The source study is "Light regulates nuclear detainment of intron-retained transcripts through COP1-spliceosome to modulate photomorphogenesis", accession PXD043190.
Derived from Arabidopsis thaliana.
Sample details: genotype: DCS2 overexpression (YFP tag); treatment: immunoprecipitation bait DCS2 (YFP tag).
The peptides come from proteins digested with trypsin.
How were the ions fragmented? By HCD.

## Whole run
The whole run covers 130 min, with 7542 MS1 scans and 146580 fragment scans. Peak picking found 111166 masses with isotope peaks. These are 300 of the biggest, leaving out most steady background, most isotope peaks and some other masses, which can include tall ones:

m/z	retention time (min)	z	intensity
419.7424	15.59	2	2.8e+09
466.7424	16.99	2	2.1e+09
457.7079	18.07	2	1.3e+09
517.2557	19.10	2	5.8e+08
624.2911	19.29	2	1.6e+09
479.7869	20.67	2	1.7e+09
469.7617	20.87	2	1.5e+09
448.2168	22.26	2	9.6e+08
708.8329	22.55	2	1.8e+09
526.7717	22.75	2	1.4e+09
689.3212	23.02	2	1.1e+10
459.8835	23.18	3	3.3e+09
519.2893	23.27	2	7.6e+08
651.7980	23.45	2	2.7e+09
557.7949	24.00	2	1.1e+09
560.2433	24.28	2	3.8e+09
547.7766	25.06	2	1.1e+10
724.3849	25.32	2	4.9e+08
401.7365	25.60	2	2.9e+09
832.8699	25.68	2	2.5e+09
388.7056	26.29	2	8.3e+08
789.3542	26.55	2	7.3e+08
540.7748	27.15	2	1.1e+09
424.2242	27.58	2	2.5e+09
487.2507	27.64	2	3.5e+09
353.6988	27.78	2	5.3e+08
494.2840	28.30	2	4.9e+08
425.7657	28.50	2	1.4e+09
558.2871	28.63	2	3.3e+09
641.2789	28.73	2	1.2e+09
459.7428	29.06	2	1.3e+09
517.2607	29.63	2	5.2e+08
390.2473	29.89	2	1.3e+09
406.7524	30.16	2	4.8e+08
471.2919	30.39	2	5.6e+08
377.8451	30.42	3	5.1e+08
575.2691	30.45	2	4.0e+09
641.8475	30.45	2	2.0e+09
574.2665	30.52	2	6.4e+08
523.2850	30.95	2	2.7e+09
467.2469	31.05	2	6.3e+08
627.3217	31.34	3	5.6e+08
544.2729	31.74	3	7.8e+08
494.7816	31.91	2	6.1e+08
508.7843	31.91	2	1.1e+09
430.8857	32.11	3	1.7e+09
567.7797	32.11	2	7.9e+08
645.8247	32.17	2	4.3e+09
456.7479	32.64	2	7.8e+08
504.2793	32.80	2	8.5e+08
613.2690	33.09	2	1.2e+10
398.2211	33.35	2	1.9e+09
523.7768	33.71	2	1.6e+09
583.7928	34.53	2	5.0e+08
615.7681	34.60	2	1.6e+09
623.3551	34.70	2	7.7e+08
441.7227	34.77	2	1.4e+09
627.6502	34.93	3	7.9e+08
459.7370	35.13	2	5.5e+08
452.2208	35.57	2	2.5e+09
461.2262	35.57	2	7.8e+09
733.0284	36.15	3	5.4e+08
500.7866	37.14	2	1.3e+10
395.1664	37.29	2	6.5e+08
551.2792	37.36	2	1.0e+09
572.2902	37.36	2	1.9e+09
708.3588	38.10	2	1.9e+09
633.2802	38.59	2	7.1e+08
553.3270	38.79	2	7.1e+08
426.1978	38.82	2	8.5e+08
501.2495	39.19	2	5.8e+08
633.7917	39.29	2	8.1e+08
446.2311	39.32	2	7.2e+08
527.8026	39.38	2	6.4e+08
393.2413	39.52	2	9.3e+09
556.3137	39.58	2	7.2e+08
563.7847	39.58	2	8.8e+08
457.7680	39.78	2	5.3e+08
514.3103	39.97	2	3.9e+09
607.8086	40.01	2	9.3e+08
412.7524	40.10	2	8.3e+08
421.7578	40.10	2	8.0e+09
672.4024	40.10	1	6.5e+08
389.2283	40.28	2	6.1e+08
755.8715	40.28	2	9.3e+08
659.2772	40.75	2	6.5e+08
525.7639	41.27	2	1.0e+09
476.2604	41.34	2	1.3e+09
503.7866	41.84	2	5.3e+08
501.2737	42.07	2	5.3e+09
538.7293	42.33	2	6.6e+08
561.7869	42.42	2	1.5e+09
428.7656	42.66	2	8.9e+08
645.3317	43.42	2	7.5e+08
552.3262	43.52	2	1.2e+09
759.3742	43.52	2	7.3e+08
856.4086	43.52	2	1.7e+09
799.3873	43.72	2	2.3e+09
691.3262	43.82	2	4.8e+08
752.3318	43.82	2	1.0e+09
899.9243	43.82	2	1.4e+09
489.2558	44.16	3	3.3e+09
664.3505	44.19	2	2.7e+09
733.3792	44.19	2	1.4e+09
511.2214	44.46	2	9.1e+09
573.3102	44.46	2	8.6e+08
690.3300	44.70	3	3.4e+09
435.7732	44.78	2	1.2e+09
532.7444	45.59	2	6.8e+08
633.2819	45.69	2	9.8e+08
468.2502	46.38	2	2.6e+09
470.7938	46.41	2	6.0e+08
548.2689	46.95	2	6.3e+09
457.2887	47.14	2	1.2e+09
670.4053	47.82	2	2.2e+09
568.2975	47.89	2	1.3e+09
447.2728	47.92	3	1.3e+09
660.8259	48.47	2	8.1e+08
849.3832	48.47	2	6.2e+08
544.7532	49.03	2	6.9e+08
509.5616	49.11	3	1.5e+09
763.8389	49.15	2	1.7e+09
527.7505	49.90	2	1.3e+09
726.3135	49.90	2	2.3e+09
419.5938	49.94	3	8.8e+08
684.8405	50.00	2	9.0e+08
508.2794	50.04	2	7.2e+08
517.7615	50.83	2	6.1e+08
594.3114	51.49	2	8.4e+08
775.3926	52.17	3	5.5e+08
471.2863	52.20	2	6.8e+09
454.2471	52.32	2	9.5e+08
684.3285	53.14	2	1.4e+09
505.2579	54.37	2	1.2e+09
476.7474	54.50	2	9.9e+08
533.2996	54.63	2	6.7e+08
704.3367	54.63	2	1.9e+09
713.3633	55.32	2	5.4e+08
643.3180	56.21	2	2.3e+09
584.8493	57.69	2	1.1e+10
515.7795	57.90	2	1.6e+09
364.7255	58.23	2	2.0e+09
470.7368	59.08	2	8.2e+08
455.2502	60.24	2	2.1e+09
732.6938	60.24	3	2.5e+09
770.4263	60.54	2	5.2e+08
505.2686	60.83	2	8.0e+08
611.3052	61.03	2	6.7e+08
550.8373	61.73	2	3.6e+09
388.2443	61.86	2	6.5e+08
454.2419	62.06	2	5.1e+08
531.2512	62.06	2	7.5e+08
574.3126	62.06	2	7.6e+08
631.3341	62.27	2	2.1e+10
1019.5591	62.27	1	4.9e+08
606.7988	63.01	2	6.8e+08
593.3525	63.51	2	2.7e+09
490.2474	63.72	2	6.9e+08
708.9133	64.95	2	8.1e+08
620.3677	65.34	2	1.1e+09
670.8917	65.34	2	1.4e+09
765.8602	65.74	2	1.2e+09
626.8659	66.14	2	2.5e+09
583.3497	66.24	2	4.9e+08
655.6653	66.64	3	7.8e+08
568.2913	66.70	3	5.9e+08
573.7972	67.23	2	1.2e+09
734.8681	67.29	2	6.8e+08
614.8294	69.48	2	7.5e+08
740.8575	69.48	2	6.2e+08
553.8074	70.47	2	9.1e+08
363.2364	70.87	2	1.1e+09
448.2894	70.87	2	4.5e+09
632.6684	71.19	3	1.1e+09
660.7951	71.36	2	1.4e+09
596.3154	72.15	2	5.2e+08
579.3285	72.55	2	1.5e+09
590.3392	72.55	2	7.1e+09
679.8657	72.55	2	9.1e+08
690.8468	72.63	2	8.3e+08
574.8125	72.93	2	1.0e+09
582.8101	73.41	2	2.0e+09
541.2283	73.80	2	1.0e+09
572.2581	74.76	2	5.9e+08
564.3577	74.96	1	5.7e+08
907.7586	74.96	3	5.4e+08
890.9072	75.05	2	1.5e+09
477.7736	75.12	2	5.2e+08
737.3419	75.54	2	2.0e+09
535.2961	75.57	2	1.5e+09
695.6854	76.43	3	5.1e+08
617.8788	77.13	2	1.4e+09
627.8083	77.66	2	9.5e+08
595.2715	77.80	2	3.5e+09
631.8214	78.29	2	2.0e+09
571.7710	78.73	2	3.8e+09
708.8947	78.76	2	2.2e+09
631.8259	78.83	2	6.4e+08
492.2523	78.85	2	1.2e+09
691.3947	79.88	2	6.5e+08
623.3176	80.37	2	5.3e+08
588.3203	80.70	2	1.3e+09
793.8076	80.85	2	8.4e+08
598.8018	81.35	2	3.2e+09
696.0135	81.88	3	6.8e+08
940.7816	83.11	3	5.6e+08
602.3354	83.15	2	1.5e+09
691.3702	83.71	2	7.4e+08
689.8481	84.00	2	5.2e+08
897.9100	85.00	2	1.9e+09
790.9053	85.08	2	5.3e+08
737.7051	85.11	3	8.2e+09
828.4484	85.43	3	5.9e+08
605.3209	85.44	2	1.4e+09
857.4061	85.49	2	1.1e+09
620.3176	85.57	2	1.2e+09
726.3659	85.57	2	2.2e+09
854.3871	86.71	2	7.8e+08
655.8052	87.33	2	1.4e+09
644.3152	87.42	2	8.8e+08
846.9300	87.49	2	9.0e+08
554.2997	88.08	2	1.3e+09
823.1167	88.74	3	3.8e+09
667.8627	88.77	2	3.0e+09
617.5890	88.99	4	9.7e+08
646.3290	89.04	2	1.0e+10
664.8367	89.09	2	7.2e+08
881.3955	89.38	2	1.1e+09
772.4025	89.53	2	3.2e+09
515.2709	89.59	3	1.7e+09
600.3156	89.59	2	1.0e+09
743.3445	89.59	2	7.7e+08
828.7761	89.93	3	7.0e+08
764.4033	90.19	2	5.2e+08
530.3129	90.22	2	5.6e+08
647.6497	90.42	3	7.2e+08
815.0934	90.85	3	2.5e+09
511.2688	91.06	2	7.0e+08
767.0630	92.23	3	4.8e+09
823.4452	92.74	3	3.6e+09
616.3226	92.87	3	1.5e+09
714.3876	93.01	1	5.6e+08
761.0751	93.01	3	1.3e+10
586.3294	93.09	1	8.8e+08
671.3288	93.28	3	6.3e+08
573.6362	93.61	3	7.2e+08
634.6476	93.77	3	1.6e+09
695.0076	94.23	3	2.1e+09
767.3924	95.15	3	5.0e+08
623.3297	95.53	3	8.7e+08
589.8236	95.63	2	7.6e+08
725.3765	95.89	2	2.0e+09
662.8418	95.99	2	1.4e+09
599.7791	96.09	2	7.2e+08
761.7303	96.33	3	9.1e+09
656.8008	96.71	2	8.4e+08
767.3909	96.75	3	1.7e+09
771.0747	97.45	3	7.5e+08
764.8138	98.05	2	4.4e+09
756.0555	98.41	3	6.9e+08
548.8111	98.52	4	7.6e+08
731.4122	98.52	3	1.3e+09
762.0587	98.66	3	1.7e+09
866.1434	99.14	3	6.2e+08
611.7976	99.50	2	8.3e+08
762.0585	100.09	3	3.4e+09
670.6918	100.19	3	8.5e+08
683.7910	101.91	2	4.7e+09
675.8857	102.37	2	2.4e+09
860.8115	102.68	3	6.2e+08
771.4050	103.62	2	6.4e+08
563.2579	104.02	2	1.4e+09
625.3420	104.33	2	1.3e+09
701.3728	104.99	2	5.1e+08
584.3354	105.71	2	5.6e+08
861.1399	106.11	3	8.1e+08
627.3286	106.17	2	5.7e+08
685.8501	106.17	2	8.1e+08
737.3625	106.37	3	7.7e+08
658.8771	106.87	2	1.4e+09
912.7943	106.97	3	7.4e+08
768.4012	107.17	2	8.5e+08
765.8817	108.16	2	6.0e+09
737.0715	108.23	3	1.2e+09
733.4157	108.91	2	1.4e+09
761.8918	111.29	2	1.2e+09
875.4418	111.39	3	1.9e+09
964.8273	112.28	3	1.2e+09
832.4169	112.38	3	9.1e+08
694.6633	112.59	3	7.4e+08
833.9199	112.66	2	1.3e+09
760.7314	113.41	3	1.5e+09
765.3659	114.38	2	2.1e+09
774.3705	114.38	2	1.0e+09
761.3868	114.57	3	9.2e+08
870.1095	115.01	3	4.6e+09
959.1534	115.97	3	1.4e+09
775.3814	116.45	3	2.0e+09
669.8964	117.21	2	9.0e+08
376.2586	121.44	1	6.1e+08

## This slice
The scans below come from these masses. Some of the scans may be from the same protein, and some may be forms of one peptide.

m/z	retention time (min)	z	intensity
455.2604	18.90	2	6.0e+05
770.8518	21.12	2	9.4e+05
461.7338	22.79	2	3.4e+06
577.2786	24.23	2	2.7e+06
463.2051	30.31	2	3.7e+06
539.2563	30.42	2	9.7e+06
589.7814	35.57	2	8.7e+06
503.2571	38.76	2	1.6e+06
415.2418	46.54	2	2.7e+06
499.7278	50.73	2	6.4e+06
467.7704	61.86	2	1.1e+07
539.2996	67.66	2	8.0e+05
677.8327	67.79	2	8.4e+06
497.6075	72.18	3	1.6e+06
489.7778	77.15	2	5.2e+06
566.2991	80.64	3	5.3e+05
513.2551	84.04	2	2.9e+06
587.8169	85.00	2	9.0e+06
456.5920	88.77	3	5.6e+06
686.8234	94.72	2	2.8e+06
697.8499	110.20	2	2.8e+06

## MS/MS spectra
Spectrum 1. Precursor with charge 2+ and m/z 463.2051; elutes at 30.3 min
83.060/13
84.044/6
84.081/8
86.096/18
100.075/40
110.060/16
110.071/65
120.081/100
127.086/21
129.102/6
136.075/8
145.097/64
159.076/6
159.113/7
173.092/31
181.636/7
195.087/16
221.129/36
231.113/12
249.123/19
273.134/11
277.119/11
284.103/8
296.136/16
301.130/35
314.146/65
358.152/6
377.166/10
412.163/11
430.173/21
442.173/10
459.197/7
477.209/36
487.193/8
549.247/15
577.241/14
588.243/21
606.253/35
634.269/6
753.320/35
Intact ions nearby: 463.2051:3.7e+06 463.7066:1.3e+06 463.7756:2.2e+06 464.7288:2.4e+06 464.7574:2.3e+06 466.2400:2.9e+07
ID: ATFEYHGT (prob. 98%)
Protein: Vesicle-fusing ATPase (NSF, Q9M0Y8)
Peaks accounted for: 84.04: imm E-18; 110.07: imm H; 120.08: imm F; 136.08: imm Y; 145.10: a2; 159.08: y2-18; 173.09: b2; 195.09: int HG; 221.13: int TF-28; 231.11: int TF-18; 249.12: int TF; 273.13: int YH-28; 277.12: int FE; 296.14: y3-18; 301.13: int YH; 314.15: y3; 358.15: int YHG; 377.17: y6(2+); 412.16: int EYH-18; 430.17: int EYH; 459.20: y4-18; 477.21: y4; 487.19: int EYHG; 577.24: int FEYH; 588.24: y5-18; 606.25: y5; 753.32: y6

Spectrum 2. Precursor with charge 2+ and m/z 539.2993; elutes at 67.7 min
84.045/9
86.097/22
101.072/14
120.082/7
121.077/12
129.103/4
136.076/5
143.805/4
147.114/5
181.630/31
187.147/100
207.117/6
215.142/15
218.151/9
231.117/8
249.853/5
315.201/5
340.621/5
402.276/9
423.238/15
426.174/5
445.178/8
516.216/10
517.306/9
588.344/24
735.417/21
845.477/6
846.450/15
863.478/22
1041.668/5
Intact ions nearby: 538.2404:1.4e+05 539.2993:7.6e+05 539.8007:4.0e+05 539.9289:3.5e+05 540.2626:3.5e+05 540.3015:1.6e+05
ID: TIQFADALAK (prob. 99%)
Protein: Glutathione synthetase, chloroplastic (GSH2, P46416)
Peaks accounted for: 84.05: imm Q-17; 86.10: imm L/I; 101.07: imm Q; 120.08: imm F; 129.10: y1-18; 147.11: y1; 187.15: a2; 215.14: b2; 218.15: y2; 315.20: a3; 402.28: y4; 423.24: y8-18(2+); 517.31: y5; 588.34: y6; 735.42: y7; 845.48: y8-18; 846.45: y8-17; 863.48: y8

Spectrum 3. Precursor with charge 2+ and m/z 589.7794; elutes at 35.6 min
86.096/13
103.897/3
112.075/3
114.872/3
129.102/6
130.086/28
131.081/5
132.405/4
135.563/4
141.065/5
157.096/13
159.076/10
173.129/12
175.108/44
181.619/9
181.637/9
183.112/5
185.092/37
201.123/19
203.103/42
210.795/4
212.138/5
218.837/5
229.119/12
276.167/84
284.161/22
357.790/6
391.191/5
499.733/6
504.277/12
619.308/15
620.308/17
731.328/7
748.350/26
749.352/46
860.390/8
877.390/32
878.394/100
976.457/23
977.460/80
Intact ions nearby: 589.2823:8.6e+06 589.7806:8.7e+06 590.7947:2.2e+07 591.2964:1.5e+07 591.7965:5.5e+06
ID: TTVEEDLDTR (prob. 99%)
Protein: Furry (F13G24.260, Q9SD78)
Peaks accounted for: 86.10: imm L/I; 173.13: int TV-28; 175.11: a2; 183.11: int TV-18; 185.09: b2-18; 201.12: int TV; 203.10: b2; 229.12: int VE; 276.17: y2; 284.16: b3-18; 391.19: y3; 504.28: y4; 619.31: y5; 731.33: y6-17; 748.35: y6; 877.39: y7; 976.46: y8

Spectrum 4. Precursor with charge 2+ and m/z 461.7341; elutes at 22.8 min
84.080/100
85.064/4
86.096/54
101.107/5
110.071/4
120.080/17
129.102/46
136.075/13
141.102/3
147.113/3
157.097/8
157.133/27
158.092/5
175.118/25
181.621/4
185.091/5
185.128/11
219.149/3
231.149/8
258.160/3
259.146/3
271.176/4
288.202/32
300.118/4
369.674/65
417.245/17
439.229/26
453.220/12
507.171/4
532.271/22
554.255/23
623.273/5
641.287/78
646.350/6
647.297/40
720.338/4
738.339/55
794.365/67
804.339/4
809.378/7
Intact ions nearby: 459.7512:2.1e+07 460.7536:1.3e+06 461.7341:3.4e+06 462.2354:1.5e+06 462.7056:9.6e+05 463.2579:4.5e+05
ID: IAPSDTYR (prob. 98%)
Protein: hypothetical protein (At3g04470, A0A384KM82)
Peaks accounted for: 86.10: imm L/I; 136.08: imm Y; 157.10: int PS-28; 157.13: a2; 158.09: y1-17; 175.12: y1; 185.09: int PS; 185.13: b2; 300.12: int PSD; 369.67: y6(2+); 439.23: y3; 453.22: precursor-17(2+); 554.26: y4; 623.27: y5-18; 641.29: y5; 738.34: y6; 809.38: y7
Apparently also in the isolation window: KFDDEIR [z=2] - 288.20: y2; 417.25: y3; 532.27: y4; 647.30: y5; 794.37: y6

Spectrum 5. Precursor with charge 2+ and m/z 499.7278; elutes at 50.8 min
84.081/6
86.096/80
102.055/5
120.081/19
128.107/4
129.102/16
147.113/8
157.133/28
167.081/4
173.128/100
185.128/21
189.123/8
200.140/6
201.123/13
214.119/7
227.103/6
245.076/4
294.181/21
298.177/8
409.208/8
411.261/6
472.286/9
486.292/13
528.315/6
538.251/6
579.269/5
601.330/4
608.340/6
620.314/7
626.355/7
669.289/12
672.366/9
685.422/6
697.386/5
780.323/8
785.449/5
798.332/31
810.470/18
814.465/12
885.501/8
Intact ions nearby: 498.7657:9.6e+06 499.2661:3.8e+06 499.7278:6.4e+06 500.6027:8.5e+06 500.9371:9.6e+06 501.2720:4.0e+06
ID: SIEMEDFK (prob. 99%)
Protein: Photosynthetic NDH subunit of subcomplex B 5, chloroplastic (PNSB5, Q9FG89)
Peaks accounted for: 84.08: imm K-17; 86.10: imm L/I; 102.06: imm E; 120.08: imm F; 129.10: y1-18; 147.11: y1; 173.13: a2; 201.12: b2; 245.08: int ED; 294.18: y2; 409.21: y3; 538.25: y4; 669.29: y5; 780.32: y6-18; 798.33: y6

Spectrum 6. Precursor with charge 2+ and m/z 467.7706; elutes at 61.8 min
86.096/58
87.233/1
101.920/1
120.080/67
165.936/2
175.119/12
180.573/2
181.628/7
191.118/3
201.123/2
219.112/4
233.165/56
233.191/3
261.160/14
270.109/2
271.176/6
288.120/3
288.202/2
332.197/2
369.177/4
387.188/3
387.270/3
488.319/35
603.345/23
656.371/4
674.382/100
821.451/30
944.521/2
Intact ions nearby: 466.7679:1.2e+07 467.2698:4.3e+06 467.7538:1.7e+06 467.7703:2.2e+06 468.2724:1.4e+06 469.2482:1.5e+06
ID: LFADTVIR (prob. 99%)
Protein: Abscisic acid receptor PYL1 (PYL1, Q8VZS8)
Peaks accounted for: 86.10: imm L/I; 120.08: imm F; 175.12: y1; 191.12: int FA-28; 201.12: int TV; 219.11: int FA; 233.17: a2; 261.16: b2; 270.11: int ADT-18; 271.18: y2-17; 288.12: int ADT; 288.20: y2; 332.20: b3; 387.19: int ADTV; 387.27: y3; 488.32: y4; 603.35: y5; 656.37: y6-18; 674.38: y6; 821.45: y7

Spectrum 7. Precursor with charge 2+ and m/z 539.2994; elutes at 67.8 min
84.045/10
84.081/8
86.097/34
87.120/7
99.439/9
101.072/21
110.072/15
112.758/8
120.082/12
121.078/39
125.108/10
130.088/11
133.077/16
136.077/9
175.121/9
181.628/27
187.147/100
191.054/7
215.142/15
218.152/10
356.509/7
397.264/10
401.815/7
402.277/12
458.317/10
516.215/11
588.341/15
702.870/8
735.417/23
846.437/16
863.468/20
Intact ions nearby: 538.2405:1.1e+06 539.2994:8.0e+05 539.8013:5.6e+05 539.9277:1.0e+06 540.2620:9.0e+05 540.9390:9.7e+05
The same precursor as scan 2 and at about the same time. The peaks in common include that scan's b2, y2, y4, y6, y7 and y8.
ID: TIQFADALAK (prob. 99%)
Protein: Glutathione synthetase, chloroplastic (GSH2, P46416)
Peaks accounted for: 84.05: imm Q-17; 84.08: imm K-17; 86.10: imm L/I; 101.07: imm Q; 120.08: imm F; 130.09: y1-17; 187.15: a2; 215.14: b2; 218.15: y2; 402.28: y4; 588.34: y6; 735.42: y7; 846.44: y8-17; 863.47: y8

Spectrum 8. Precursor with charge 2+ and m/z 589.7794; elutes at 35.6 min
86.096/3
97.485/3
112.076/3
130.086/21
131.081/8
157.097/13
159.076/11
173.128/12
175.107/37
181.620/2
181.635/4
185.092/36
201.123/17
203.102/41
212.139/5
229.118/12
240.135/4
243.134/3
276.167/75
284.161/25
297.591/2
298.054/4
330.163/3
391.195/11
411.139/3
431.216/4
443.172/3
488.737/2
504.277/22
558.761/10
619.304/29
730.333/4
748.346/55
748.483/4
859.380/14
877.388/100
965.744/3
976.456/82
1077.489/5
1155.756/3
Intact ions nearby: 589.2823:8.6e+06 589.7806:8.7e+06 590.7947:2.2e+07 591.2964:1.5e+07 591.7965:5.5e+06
Same precursor as scan 3 and at about the same time. The peaks in common include scan 3's b2, y2, y3, y4, y5, y6, y7 and y8.
ID: TTVEEDLDTR (prob. 99%)
Protein: Furry (F13G24.260, Q9SD78)
Peaks accounted for: 86.10: imm L/I; 173.13: int TV-28; 175.11: a2; 185.09: b2-18; 201.12: int TV; 203.10: b2; 229.12: int VE; 276.17: y2; 284.16: b3-18; 330.16: int TVE; 391.20: y3; 431.22: b4; 488.74: y8(2+); 504.28: y4; 619.30: y5; 730.33: y6-18; 748.35: y6; 859.38: y7-18; 877.39: y7; 976.46: y8

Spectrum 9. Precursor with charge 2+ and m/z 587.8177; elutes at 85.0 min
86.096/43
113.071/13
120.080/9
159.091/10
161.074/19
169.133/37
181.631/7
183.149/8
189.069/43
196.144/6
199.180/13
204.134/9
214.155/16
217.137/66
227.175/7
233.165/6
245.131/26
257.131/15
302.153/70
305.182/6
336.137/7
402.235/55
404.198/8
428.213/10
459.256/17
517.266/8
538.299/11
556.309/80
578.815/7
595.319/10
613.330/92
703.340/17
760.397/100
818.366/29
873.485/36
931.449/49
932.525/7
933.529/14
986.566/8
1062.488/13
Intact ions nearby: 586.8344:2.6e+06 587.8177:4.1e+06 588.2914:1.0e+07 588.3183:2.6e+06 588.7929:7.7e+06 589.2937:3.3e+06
ID: GMLLFGPPGTGK (prob. 99%)
Protein: Vesicle-fusing ATPase (NSF, Q9M0Y8)
Peaks accounted for: 86.10: imm L/I; 120.08: imm F; 161.07: a2; 189.07: b2; 199.18: int LL-28; 204.13: y2; 227.18: int LL; 302.15: b3; 305.18: y3; 459.26: y5; 538.30: y6-18; 556.31: y6; 578.82: precursor-18(2+); 595.32: y7-18; 613.33: y7; 760.40: y8; 873.49: y9; 986.57: y10
Apparently also in the isolation window: IMLDWDPTGK [z=2] - 245.13: b2; 402.24: y4; 703.34: y6; 818.37: y7; 931.45: y8; 1062.49: y9

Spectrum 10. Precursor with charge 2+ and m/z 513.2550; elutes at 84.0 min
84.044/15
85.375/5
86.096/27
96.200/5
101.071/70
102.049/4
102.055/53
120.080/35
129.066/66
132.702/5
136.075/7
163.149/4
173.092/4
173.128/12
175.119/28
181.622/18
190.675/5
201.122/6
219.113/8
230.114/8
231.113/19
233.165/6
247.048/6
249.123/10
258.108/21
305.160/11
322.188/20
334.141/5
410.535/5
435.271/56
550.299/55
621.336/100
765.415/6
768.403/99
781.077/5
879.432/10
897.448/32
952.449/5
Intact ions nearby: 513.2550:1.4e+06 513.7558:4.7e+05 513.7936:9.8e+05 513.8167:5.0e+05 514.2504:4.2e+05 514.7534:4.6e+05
ID: GAEFADIFR (prob. 99%)
Protein: Vesicle-fusing ATPase (NSF, Q9M0Y8)
Peaks accounted for: 84.04: imm E-18; 86.10: imm L/I; 101.07: a2; 102.06: imm E; 120.08: imm F; 129.07: b2; 175.12: y1; 219.11: int FA; 230.11: a3; 258.11: b3; 305.16: y2-17; 322.19: y2; 334.14: int FAD; 435.27: y3; 550.30: y4; 621.34: y5; 768.40: y6; 879.43: y7-18; 897.45: y7

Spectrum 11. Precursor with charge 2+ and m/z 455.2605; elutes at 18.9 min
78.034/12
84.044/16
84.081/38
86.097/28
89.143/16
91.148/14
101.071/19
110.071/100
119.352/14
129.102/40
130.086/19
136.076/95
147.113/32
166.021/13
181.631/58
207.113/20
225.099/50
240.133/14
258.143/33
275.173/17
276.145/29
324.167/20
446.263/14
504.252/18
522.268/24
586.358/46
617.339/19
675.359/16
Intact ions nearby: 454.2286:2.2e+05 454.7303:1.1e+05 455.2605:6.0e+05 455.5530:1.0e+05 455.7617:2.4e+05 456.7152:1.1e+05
ID: HSVPTLQK (prob. 99%)
Protein: Vesicle-fusing ATPase (NSF, Q9M0Y8)
Peaks accounted for: 84.04: imm Q-17; 84.08: imm K-17; 86.10: imm L/I; 101.07: imm Q; 110.07: imm H; 129.10: y1-18; 130.09: y1-17; 147.11: y1; 225.10: b2; 258.14: y2-17; 275.17: y2; 324.17: b3; 522.27: b5; 586.36: y5; 617.34: b6-18

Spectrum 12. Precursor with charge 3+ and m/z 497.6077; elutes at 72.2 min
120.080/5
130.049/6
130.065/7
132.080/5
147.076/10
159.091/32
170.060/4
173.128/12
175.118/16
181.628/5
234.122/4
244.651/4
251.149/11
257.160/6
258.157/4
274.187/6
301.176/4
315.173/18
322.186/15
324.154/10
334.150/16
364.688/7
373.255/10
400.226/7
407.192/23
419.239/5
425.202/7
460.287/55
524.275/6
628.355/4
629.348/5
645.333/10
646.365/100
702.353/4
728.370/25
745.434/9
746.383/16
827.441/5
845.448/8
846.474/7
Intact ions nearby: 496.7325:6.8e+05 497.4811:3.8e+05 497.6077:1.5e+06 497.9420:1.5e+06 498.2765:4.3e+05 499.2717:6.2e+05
ID: IHAPPETVWSVVR (prob. 99%)
Protein: Abscisic acid receptor PYL1 (PYL1, Q8VZS8)
Peaks accounted for: 159.09: imm W; 175.12: y1; 251.15: b2; 257.16: y2-17; 274.19: y2; 315.17: y5-17(2+); 322.19: b3; 324.15: int PPE; 364.69: b7-18(2+); 373.26: y3; 419.24: b4; 425.20: int PPET; 460.29: y4; 628.36: y5-18; 645.33: b6; 646.37: y5; 728.37: b7-18; 745.43: y6; 746.38: b7; 827.44: b8-18; 845.45: b8; 846.47: y7

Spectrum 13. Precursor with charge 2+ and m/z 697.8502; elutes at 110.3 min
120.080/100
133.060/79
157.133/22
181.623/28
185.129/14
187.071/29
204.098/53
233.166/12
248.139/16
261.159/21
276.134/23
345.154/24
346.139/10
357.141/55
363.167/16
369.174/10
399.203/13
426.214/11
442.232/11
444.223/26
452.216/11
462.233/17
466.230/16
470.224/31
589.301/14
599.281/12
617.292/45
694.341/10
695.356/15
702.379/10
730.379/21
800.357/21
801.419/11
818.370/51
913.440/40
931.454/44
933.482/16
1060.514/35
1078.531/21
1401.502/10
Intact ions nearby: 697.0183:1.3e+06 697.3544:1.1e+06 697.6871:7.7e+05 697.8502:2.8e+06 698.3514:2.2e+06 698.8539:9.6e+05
ID: QFSVPGSDLFLAN (prob. 99%)
Protein: Vesicle-fusing ATPase (NSF, Q9M0Y8)
Peaks accounted for: 120.08: imm F; 133.06: y1; 157.13: int LA-28; 185.13: int LA; 187.07: y2-17; 204.10: y2; 233.17: int LF-28; 248.14: a2; 261.16: int LF; 276.13: b2; 345.15: b3-18; 346.14: b3-17; 357.14: int PGSD; 363.17: b3; 444.22: b4-18; 462.23: b4; 470.22: int PGSDL; 599.28: b6-17; 617.29: int PGSDLF; 800.36: b8-18; 818.37: b8; 913.44: b9-18; 931.45: b9; 1060.51: b10-18; 1078.53: b10

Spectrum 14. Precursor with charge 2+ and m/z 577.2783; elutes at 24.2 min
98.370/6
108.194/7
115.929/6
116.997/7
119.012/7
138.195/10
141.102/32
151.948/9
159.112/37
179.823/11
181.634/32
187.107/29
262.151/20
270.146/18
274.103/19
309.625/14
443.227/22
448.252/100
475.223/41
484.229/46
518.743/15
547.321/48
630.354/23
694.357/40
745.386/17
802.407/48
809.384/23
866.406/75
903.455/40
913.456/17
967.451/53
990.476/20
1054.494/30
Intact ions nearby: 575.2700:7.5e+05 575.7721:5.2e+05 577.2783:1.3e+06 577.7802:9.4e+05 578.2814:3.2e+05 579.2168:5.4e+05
ID: VSTGDM[Oxidation]VSVSR (prob. 99%)
Protein: Vesicle-fusing ATPase (NSF, Q9M0Y8)
Peaks accounted for: 159.11: a2; 187.11: b2; 262.15: y2; 270.15: b3-18; 274.10: int TGD; 448.25: y4; 475.22: y9-18(2+); 484.23: y9(2+); 518.74: y10-18(2+); 547.32: y5; 630.35: y6-64; 694.36: y6; 745.39: y7-64; 802.41: y8-64; 809.38: y7; 866.41: y8; 903.46: y9-64; 967.45: y9; 1054.49: y10

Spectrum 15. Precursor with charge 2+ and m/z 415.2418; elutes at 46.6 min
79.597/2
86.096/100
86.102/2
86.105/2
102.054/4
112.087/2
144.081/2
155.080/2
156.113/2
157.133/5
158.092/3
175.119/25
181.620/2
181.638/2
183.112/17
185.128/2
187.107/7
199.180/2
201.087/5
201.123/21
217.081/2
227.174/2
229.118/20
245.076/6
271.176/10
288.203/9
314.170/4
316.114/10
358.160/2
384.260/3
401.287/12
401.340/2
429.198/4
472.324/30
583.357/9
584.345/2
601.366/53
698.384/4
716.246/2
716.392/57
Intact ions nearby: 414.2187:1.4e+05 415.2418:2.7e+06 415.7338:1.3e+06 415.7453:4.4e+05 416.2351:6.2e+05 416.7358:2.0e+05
ID: LDEALLR (prob. 90%) / LDEAIIR (prob. 5%)
Protein: Vesicle-fusing ATPase (NSF, Q9M0Y8)
Fragments explained for the leading candidate: 86.10: imm L/I; 102.05: imm E; 112.09: imm R-17; 157.13: int AL-28; 158.09: y1-17; 175.12: y1; 185.13: int AL; 199.18: int LL-28; 201.09: int EA; 201.12: a2; 217.08: int DE-28; 227.17: int LL; 229.12: b2; 245.08: int DE; 271.18: y2-17; 288.20: y2; 314.17: int EAL; 316.11: int DEA; 358.16: b3; 384.26: y3-17; 401.29: y3; 429.20: b4; 472.32: y4; 583.36: y5-18; 584.35: y5-17; 601.37: y5; 698.38: y6-18; 716.39: y6

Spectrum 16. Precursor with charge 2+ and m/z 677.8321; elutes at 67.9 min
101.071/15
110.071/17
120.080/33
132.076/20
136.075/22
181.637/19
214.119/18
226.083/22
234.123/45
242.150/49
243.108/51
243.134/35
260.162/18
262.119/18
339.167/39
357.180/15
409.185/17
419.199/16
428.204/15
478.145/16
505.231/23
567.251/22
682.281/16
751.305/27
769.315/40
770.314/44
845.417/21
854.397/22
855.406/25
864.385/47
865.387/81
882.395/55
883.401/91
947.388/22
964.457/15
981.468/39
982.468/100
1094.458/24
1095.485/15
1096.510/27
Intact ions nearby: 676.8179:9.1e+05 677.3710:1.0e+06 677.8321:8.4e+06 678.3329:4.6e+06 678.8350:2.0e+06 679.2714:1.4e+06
ID: DGTGVHDSIVNQL (prob. 99%)
Protein: Vesicle-fusing ATPase (NSF, Q9M0Y8)
Peaks accounted for: 101.07: imm Q; 110.07: imm H; 242.15: y2-18; 243.13: y2-17; 260.16: y2; 357.18: y3-17; 409.19: int GVHD; 567.25: b6; 682.28: b7; 751.31: b8-18; 769.32: b8; 854.40: a9; 864.39: b9-18; 882.40: b9; 981.47: b10

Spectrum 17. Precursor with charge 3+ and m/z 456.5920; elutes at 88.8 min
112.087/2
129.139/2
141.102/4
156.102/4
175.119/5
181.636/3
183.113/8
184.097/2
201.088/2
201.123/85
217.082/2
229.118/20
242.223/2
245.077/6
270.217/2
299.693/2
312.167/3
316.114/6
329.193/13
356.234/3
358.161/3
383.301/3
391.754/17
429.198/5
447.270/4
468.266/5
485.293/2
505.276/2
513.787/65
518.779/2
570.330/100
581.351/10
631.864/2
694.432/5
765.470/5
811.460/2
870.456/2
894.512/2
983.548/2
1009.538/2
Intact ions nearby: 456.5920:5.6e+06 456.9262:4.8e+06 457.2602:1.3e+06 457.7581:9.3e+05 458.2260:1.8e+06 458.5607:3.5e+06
ID: DLLDEALLRPGR (prob. 99%)
Protein: Vesicle-fusing ATPase (NSF, Q9M0Y8)
Peaks accounted for: 112.09: imm R-17; 175.12: y1; 201.09: int EA; 201.12: a2; 217.08: int DE-28; 229.12: b2; 245.08: int DE; 299.69: y5(2+); 312.17: y3-17; 316.11: int DEA; 329.19: y3; 356.23: y6(2+); 358.16: int LDE; 391.75: y7(2+); 429.20: int LDEA; 447.27: y8-18(2+); 468.27: y4-17; 485.29: y4; 505.28: y9-17(2+); 513.79: y9(2+); 570.33: y10(2+); 581.35: y5-17; 694.43: y6-17; 765.47: y7-17; 894.51: y8-17; 1009.54: y9-17

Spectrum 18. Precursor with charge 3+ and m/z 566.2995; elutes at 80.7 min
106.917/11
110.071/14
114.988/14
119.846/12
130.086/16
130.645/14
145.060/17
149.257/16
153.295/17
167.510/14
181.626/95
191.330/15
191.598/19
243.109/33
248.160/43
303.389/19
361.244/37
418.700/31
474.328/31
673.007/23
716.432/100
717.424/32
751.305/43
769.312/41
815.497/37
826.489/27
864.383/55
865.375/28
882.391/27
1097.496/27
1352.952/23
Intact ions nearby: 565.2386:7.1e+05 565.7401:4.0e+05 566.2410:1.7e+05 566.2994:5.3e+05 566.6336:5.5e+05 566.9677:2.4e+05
ID: DGTGVHDSIVNQLLTK (prob. 90%)
Protein: Vesicle-fusing ATPase (NSF, Q9M0Y8)
Peaks accounted for: 110.07: imm H; 130.09: y1-17; 145.06: a2; 243.11: int NQ; 248.16: y2; 361.24: y3; 474.33: y4; 716.43: y6; 751.31: b8-18; 769.31: b8; 815.50: y7; 864.38: b9-18; 882.39: b9

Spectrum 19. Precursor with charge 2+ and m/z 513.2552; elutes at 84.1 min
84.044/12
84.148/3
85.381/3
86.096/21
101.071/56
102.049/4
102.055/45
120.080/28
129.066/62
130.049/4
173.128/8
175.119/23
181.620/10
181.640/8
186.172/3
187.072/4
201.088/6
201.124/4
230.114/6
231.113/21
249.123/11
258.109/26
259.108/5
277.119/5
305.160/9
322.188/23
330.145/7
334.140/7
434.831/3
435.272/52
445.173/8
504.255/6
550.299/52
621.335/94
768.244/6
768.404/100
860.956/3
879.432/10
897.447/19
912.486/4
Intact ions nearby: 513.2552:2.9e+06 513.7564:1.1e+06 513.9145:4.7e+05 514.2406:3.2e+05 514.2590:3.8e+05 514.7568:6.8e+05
The same precursor as scan 10 and at about the same time. Recurring here: scan 10's b3, y1, y2, y3, y4, y5, y6 and y7.
ID: GAEFADIFR (prob. 99%)
Protein: Vesicle-fusing ATPase (NSF, Q9M0Y8)
Peaks accounted for: 84.04: imm E-18; 86.10: imm L/I; 101.07: a2; 102.06: imm E; 120.08: imm F; 129.07: b2; 175.12: y1; 187.07: int AD; 201.09: int AE; 230.11: a3; 249.12: int EF-28; 258.11: b3; 259.11: int EF-18; 277.12: int EF; 305.16: y2-17; 322.19: y2; 334.14: int FAD; 435.27: y3; 504.26: precursor-18(2+); 550.30: y4; 621.34: y5; 768.40: y6; 879.43: y7-18; 897.45: y7

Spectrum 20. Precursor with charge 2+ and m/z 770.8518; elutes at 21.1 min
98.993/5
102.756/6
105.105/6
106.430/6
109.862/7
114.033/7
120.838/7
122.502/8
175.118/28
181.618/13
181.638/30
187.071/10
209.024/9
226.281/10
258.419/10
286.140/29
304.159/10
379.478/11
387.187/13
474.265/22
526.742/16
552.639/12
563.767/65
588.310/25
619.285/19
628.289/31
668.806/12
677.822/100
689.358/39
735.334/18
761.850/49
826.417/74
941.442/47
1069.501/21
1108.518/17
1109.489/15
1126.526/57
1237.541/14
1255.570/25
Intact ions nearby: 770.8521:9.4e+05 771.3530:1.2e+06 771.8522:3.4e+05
ID: ADVEGQDHTNGIER (prob. 99%)
Protein: Vesicle-fusing ATPase (NSF, Q9M0Y8)
Peaks accounted for: 175.12: y1; 187.07: b2; 286.14: b3; 304.16: y2; 474.27: y4; 526.74: y9-17(2+); 563.77: y10(2+); 588.31: y5; 628.29: y11(2+); 668.81: y12-18(2+); 677.82: y12(2+); 689.36: y6; 735.33: y13(2+); 761.85: precursor-18(2+); 826.42: y7; 941.44: y8; 1069.50: y9; 1108.52: y10-18; 1109.49: y10-17; 1126.53: y10; 1237.54: b12; 1255.57: y11

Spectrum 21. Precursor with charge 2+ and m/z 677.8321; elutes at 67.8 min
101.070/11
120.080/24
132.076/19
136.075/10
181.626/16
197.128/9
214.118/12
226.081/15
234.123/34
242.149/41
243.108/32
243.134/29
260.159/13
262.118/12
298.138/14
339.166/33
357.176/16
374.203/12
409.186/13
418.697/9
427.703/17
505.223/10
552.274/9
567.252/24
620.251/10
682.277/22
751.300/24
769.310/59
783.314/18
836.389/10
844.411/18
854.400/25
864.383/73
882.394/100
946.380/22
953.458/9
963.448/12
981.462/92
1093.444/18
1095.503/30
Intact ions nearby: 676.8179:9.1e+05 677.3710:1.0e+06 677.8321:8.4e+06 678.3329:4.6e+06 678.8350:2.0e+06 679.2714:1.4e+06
The same precursor as scan 16 and at about the same time. The peaks in common include scan 16's b6, b7, b8, b9, b10 and y2.
ID: DGTGVHDSIVNQL (prob. 99%)
Protein: Vesicle-fusing ATPase (NSF, Q9M0Y8)
Peaks accounted for: 101.07: imm Q; 214.12: int VN; 242.15: y2-18; 243.11: int NQ; 243.13: y2-17; 260.16: y2; 357.18: y3-17; 374.20: y3; 409.19: int GVHD; 567.25: b6; 682.28: b7; 751.30: b8-18; 769.31: b8; 854.40: a9; 864.38: b9-18; 882.39: b9; 963.45: b10-18; 981.46: b10; 1095.50: b11

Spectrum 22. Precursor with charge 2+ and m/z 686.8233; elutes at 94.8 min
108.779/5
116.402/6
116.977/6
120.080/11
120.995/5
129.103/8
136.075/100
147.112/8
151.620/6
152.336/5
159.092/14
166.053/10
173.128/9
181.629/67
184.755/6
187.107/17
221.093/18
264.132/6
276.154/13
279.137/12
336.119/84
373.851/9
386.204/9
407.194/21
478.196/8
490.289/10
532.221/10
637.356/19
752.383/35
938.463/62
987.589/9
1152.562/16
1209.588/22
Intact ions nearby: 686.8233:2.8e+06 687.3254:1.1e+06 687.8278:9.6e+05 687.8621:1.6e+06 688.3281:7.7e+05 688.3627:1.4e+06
ID: YGDVWDFTIEK (prob. 99%)
Protein: Photosynthetic NDH subunit of subcomplex B 5, chloroplastic (PNSB5, Q9FG89)
Peaks accounted for: 120.08: imm F; 129.10: y1-18; 136.08: imm Y; 147.11: y1; 159.09: imm W; 221.09: b2; 276.15: y2; 336.12: b3; 490.29: y4; 637.36: y5; 752.38: y6; 938.46: y7; 1152.56: y9; 1209.59: y10

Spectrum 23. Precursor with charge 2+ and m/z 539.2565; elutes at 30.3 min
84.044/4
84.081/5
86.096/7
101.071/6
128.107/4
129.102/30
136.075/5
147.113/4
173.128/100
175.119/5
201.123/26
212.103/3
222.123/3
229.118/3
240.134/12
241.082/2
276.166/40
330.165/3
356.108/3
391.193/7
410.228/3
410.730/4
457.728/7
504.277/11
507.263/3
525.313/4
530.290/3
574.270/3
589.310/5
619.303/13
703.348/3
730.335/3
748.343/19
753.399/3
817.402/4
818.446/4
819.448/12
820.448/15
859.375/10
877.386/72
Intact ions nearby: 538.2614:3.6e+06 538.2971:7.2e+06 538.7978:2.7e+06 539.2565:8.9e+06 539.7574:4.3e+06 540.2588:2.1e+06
Against scan 3, the neutral mass is about 101.05 Da lighter. The peaks in common include scan 3's y2, y3, y4, y5, y6 and y7.
ID: TVEEDLDTR (prob. 99%)
Protein: Furry (F13G24.260, Q9SD78)
Peaks accounted for: 84.04: imm E-18; 86.10: imm L/I; 173.13: a2; 175.12: y1; 201.12: b2; 229.12: int VE; 276.17: y2; 330.17: b3; 391.19: y3; 504.28: y4; 619.30: y5; 730.34: y6-18; 748.34: y6; 859.38: y7-18; 877.39: y7

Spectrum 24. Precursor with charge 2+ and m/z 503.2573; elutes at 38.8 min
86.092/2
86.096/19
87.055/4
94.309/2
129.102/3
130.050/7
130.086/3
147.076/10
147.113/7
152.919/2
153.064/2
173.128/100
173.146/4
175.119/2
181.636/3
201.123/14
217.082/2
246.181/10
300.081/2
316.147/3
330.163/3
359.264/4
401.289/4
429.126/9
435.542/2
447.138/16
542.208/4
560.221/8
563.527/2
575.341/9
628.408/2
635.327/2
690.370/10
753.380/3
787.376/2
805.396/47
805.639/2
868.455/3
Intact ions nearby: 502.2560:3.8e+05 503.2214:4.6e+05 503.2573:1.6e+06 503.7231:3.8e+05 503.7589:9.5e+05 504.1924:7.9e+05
ID: SLDDSEIVK (prob. 99%)
Protein: Glutathione synthetase, chloroplastic (GSH2, P46416)
Peaks accounted for: 86.10: imm L/I; 129.10: y1-18; 130.09: y1-17; 147.11: y1; 173.13: a2; 201.12: b2; 217.08: int SE; 246.18: y2; 316.15: b3; 330.16: int SEI; 359.26: y3; 447.14: int DDSE; 575.34: y5; 690.37: y6; 787.38: y7-18; 805.40: y7

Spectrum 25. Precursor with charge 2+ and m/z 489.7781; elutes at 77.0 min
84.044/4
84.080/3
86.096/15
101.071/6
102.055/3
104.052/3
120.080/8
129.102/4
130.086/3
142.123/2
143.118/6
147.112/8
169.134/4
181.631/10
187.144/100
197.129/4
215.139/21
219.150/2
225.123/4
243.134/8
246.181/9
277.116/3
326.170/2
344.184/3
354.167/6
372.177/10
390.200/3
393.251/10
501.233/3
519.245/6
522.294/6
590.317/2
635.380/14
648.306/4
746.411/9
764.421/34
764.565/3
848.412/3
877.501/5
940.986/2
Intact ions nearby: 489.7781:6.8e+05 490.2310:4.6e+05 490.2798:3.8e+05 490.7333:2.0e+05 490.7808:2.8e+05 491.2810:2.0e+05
ID: TLELEFVK (prob. 99%)
Protein: Vesicle-fusing ATPase (NSF, Q9M0Y8)
Peaks accounted for: 84.04: imm E-18; 84.08: imm K-17; 86.10: imm L/I; 102.06: imm E; 120.08: imm F; 129.10: y1-18; 130.09: y1-17; 147.11: y1; 187.14: a2; 197.13: b2-18; 215.14: b2; 225.12: int LE-18; 243.13: int LE; 246.18: y2; 277.12: int EF; 326.17: b3-18; 344.18: b3; 354.17: int ELE-18; 372.18: int ELE; 390.20: int LEF; 393.25: y3; 519.25: int ELEF; 522.29: y4; 635.38: y5; 746.41: y6-18; 764.42: y6; 877.50: y7

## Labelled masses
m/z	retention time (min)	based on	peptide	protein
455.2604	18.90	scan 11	HSVPTLQK	NSF
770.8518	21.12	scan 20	ADVEGQDHTNGIER	NSF
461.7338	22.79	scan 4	IAPSDTYR	hypothetical protein (A0A384KM82)
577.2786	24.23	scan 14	VSTGDM[Oxidation]VSVSR	NSF
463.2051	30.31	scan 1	ATFEYHGT	NSF
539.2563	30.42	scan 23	TVEEDLDTR	F13G24.260
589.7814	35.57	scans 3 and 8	TTVEEDLDTR	F13G24.260
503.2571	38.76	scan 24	SLDDSEIVK	GSH2
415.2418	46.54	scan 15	LDEALLR	NSF
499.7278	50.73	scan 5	SIEMEDFK	PNSB5
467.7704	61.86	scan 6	LFADTVIR	PYL1
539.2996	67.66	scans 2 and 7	TIQFADALAK	GSH2
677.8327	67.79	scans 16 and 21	DGTGVHDSIVNQL	NSF
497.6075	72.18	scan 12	IHAPPETVWSVVR	PYL1
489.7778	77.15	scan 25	TLELEFVK	NSF
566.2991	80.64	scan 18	DGTGVHDSIVNQLLTK	NSF
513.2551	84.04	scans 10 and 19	GAEFADIFR	NSF
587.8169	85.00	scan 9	GMLLFGPPGTGK	NSF
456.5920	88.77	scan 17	DLLDEALLRPGR	NSF
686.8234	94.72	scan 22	YGDVWDFTIEK	PNSB5
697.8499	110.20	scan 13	QFSVPGSDLFLAN	NSF

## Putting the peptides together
- Scans 1, 9, 10, 11, 13, 14, 15, 16, 17, 18, 19, 20, 21 and 25: 12 peptides of Vesicle-fusing ATPase (NSF, Q9M0Y8). These scans cover residues 37-49, 81-91, 104-111, 143-150, 159-172, 221-229, 252-263, 339-354, 374-385 and 659-666 of its 742 residues.
- Scans 2, 7 and 24: 2 peptides of Glutathione synthetase, chloroplastic (GSH2, P46416). These scans cover residues 252-261 and 408-416 of its 539 residues.
- Scans 3, 8 and 23: 2 peptides of Furry (F13G24.260, Q9SD78). These scans cover residues 116-125 of its 131 residues.
- Scans 5 and 22: 2 peptides of Photosynthetic NDH subunit of subcomplex B 5, chloroplastic (PNSB5, Q9FG89). These scans cover residues 71-78 and 196-206 of its 212 residues.
- Scans 6 and 12: 2 peptides of Abscisic acid receptor PYL1 (PYL1, Q8VZS8). These scans cover residues 65-77 and 188-195 of its 221 residues.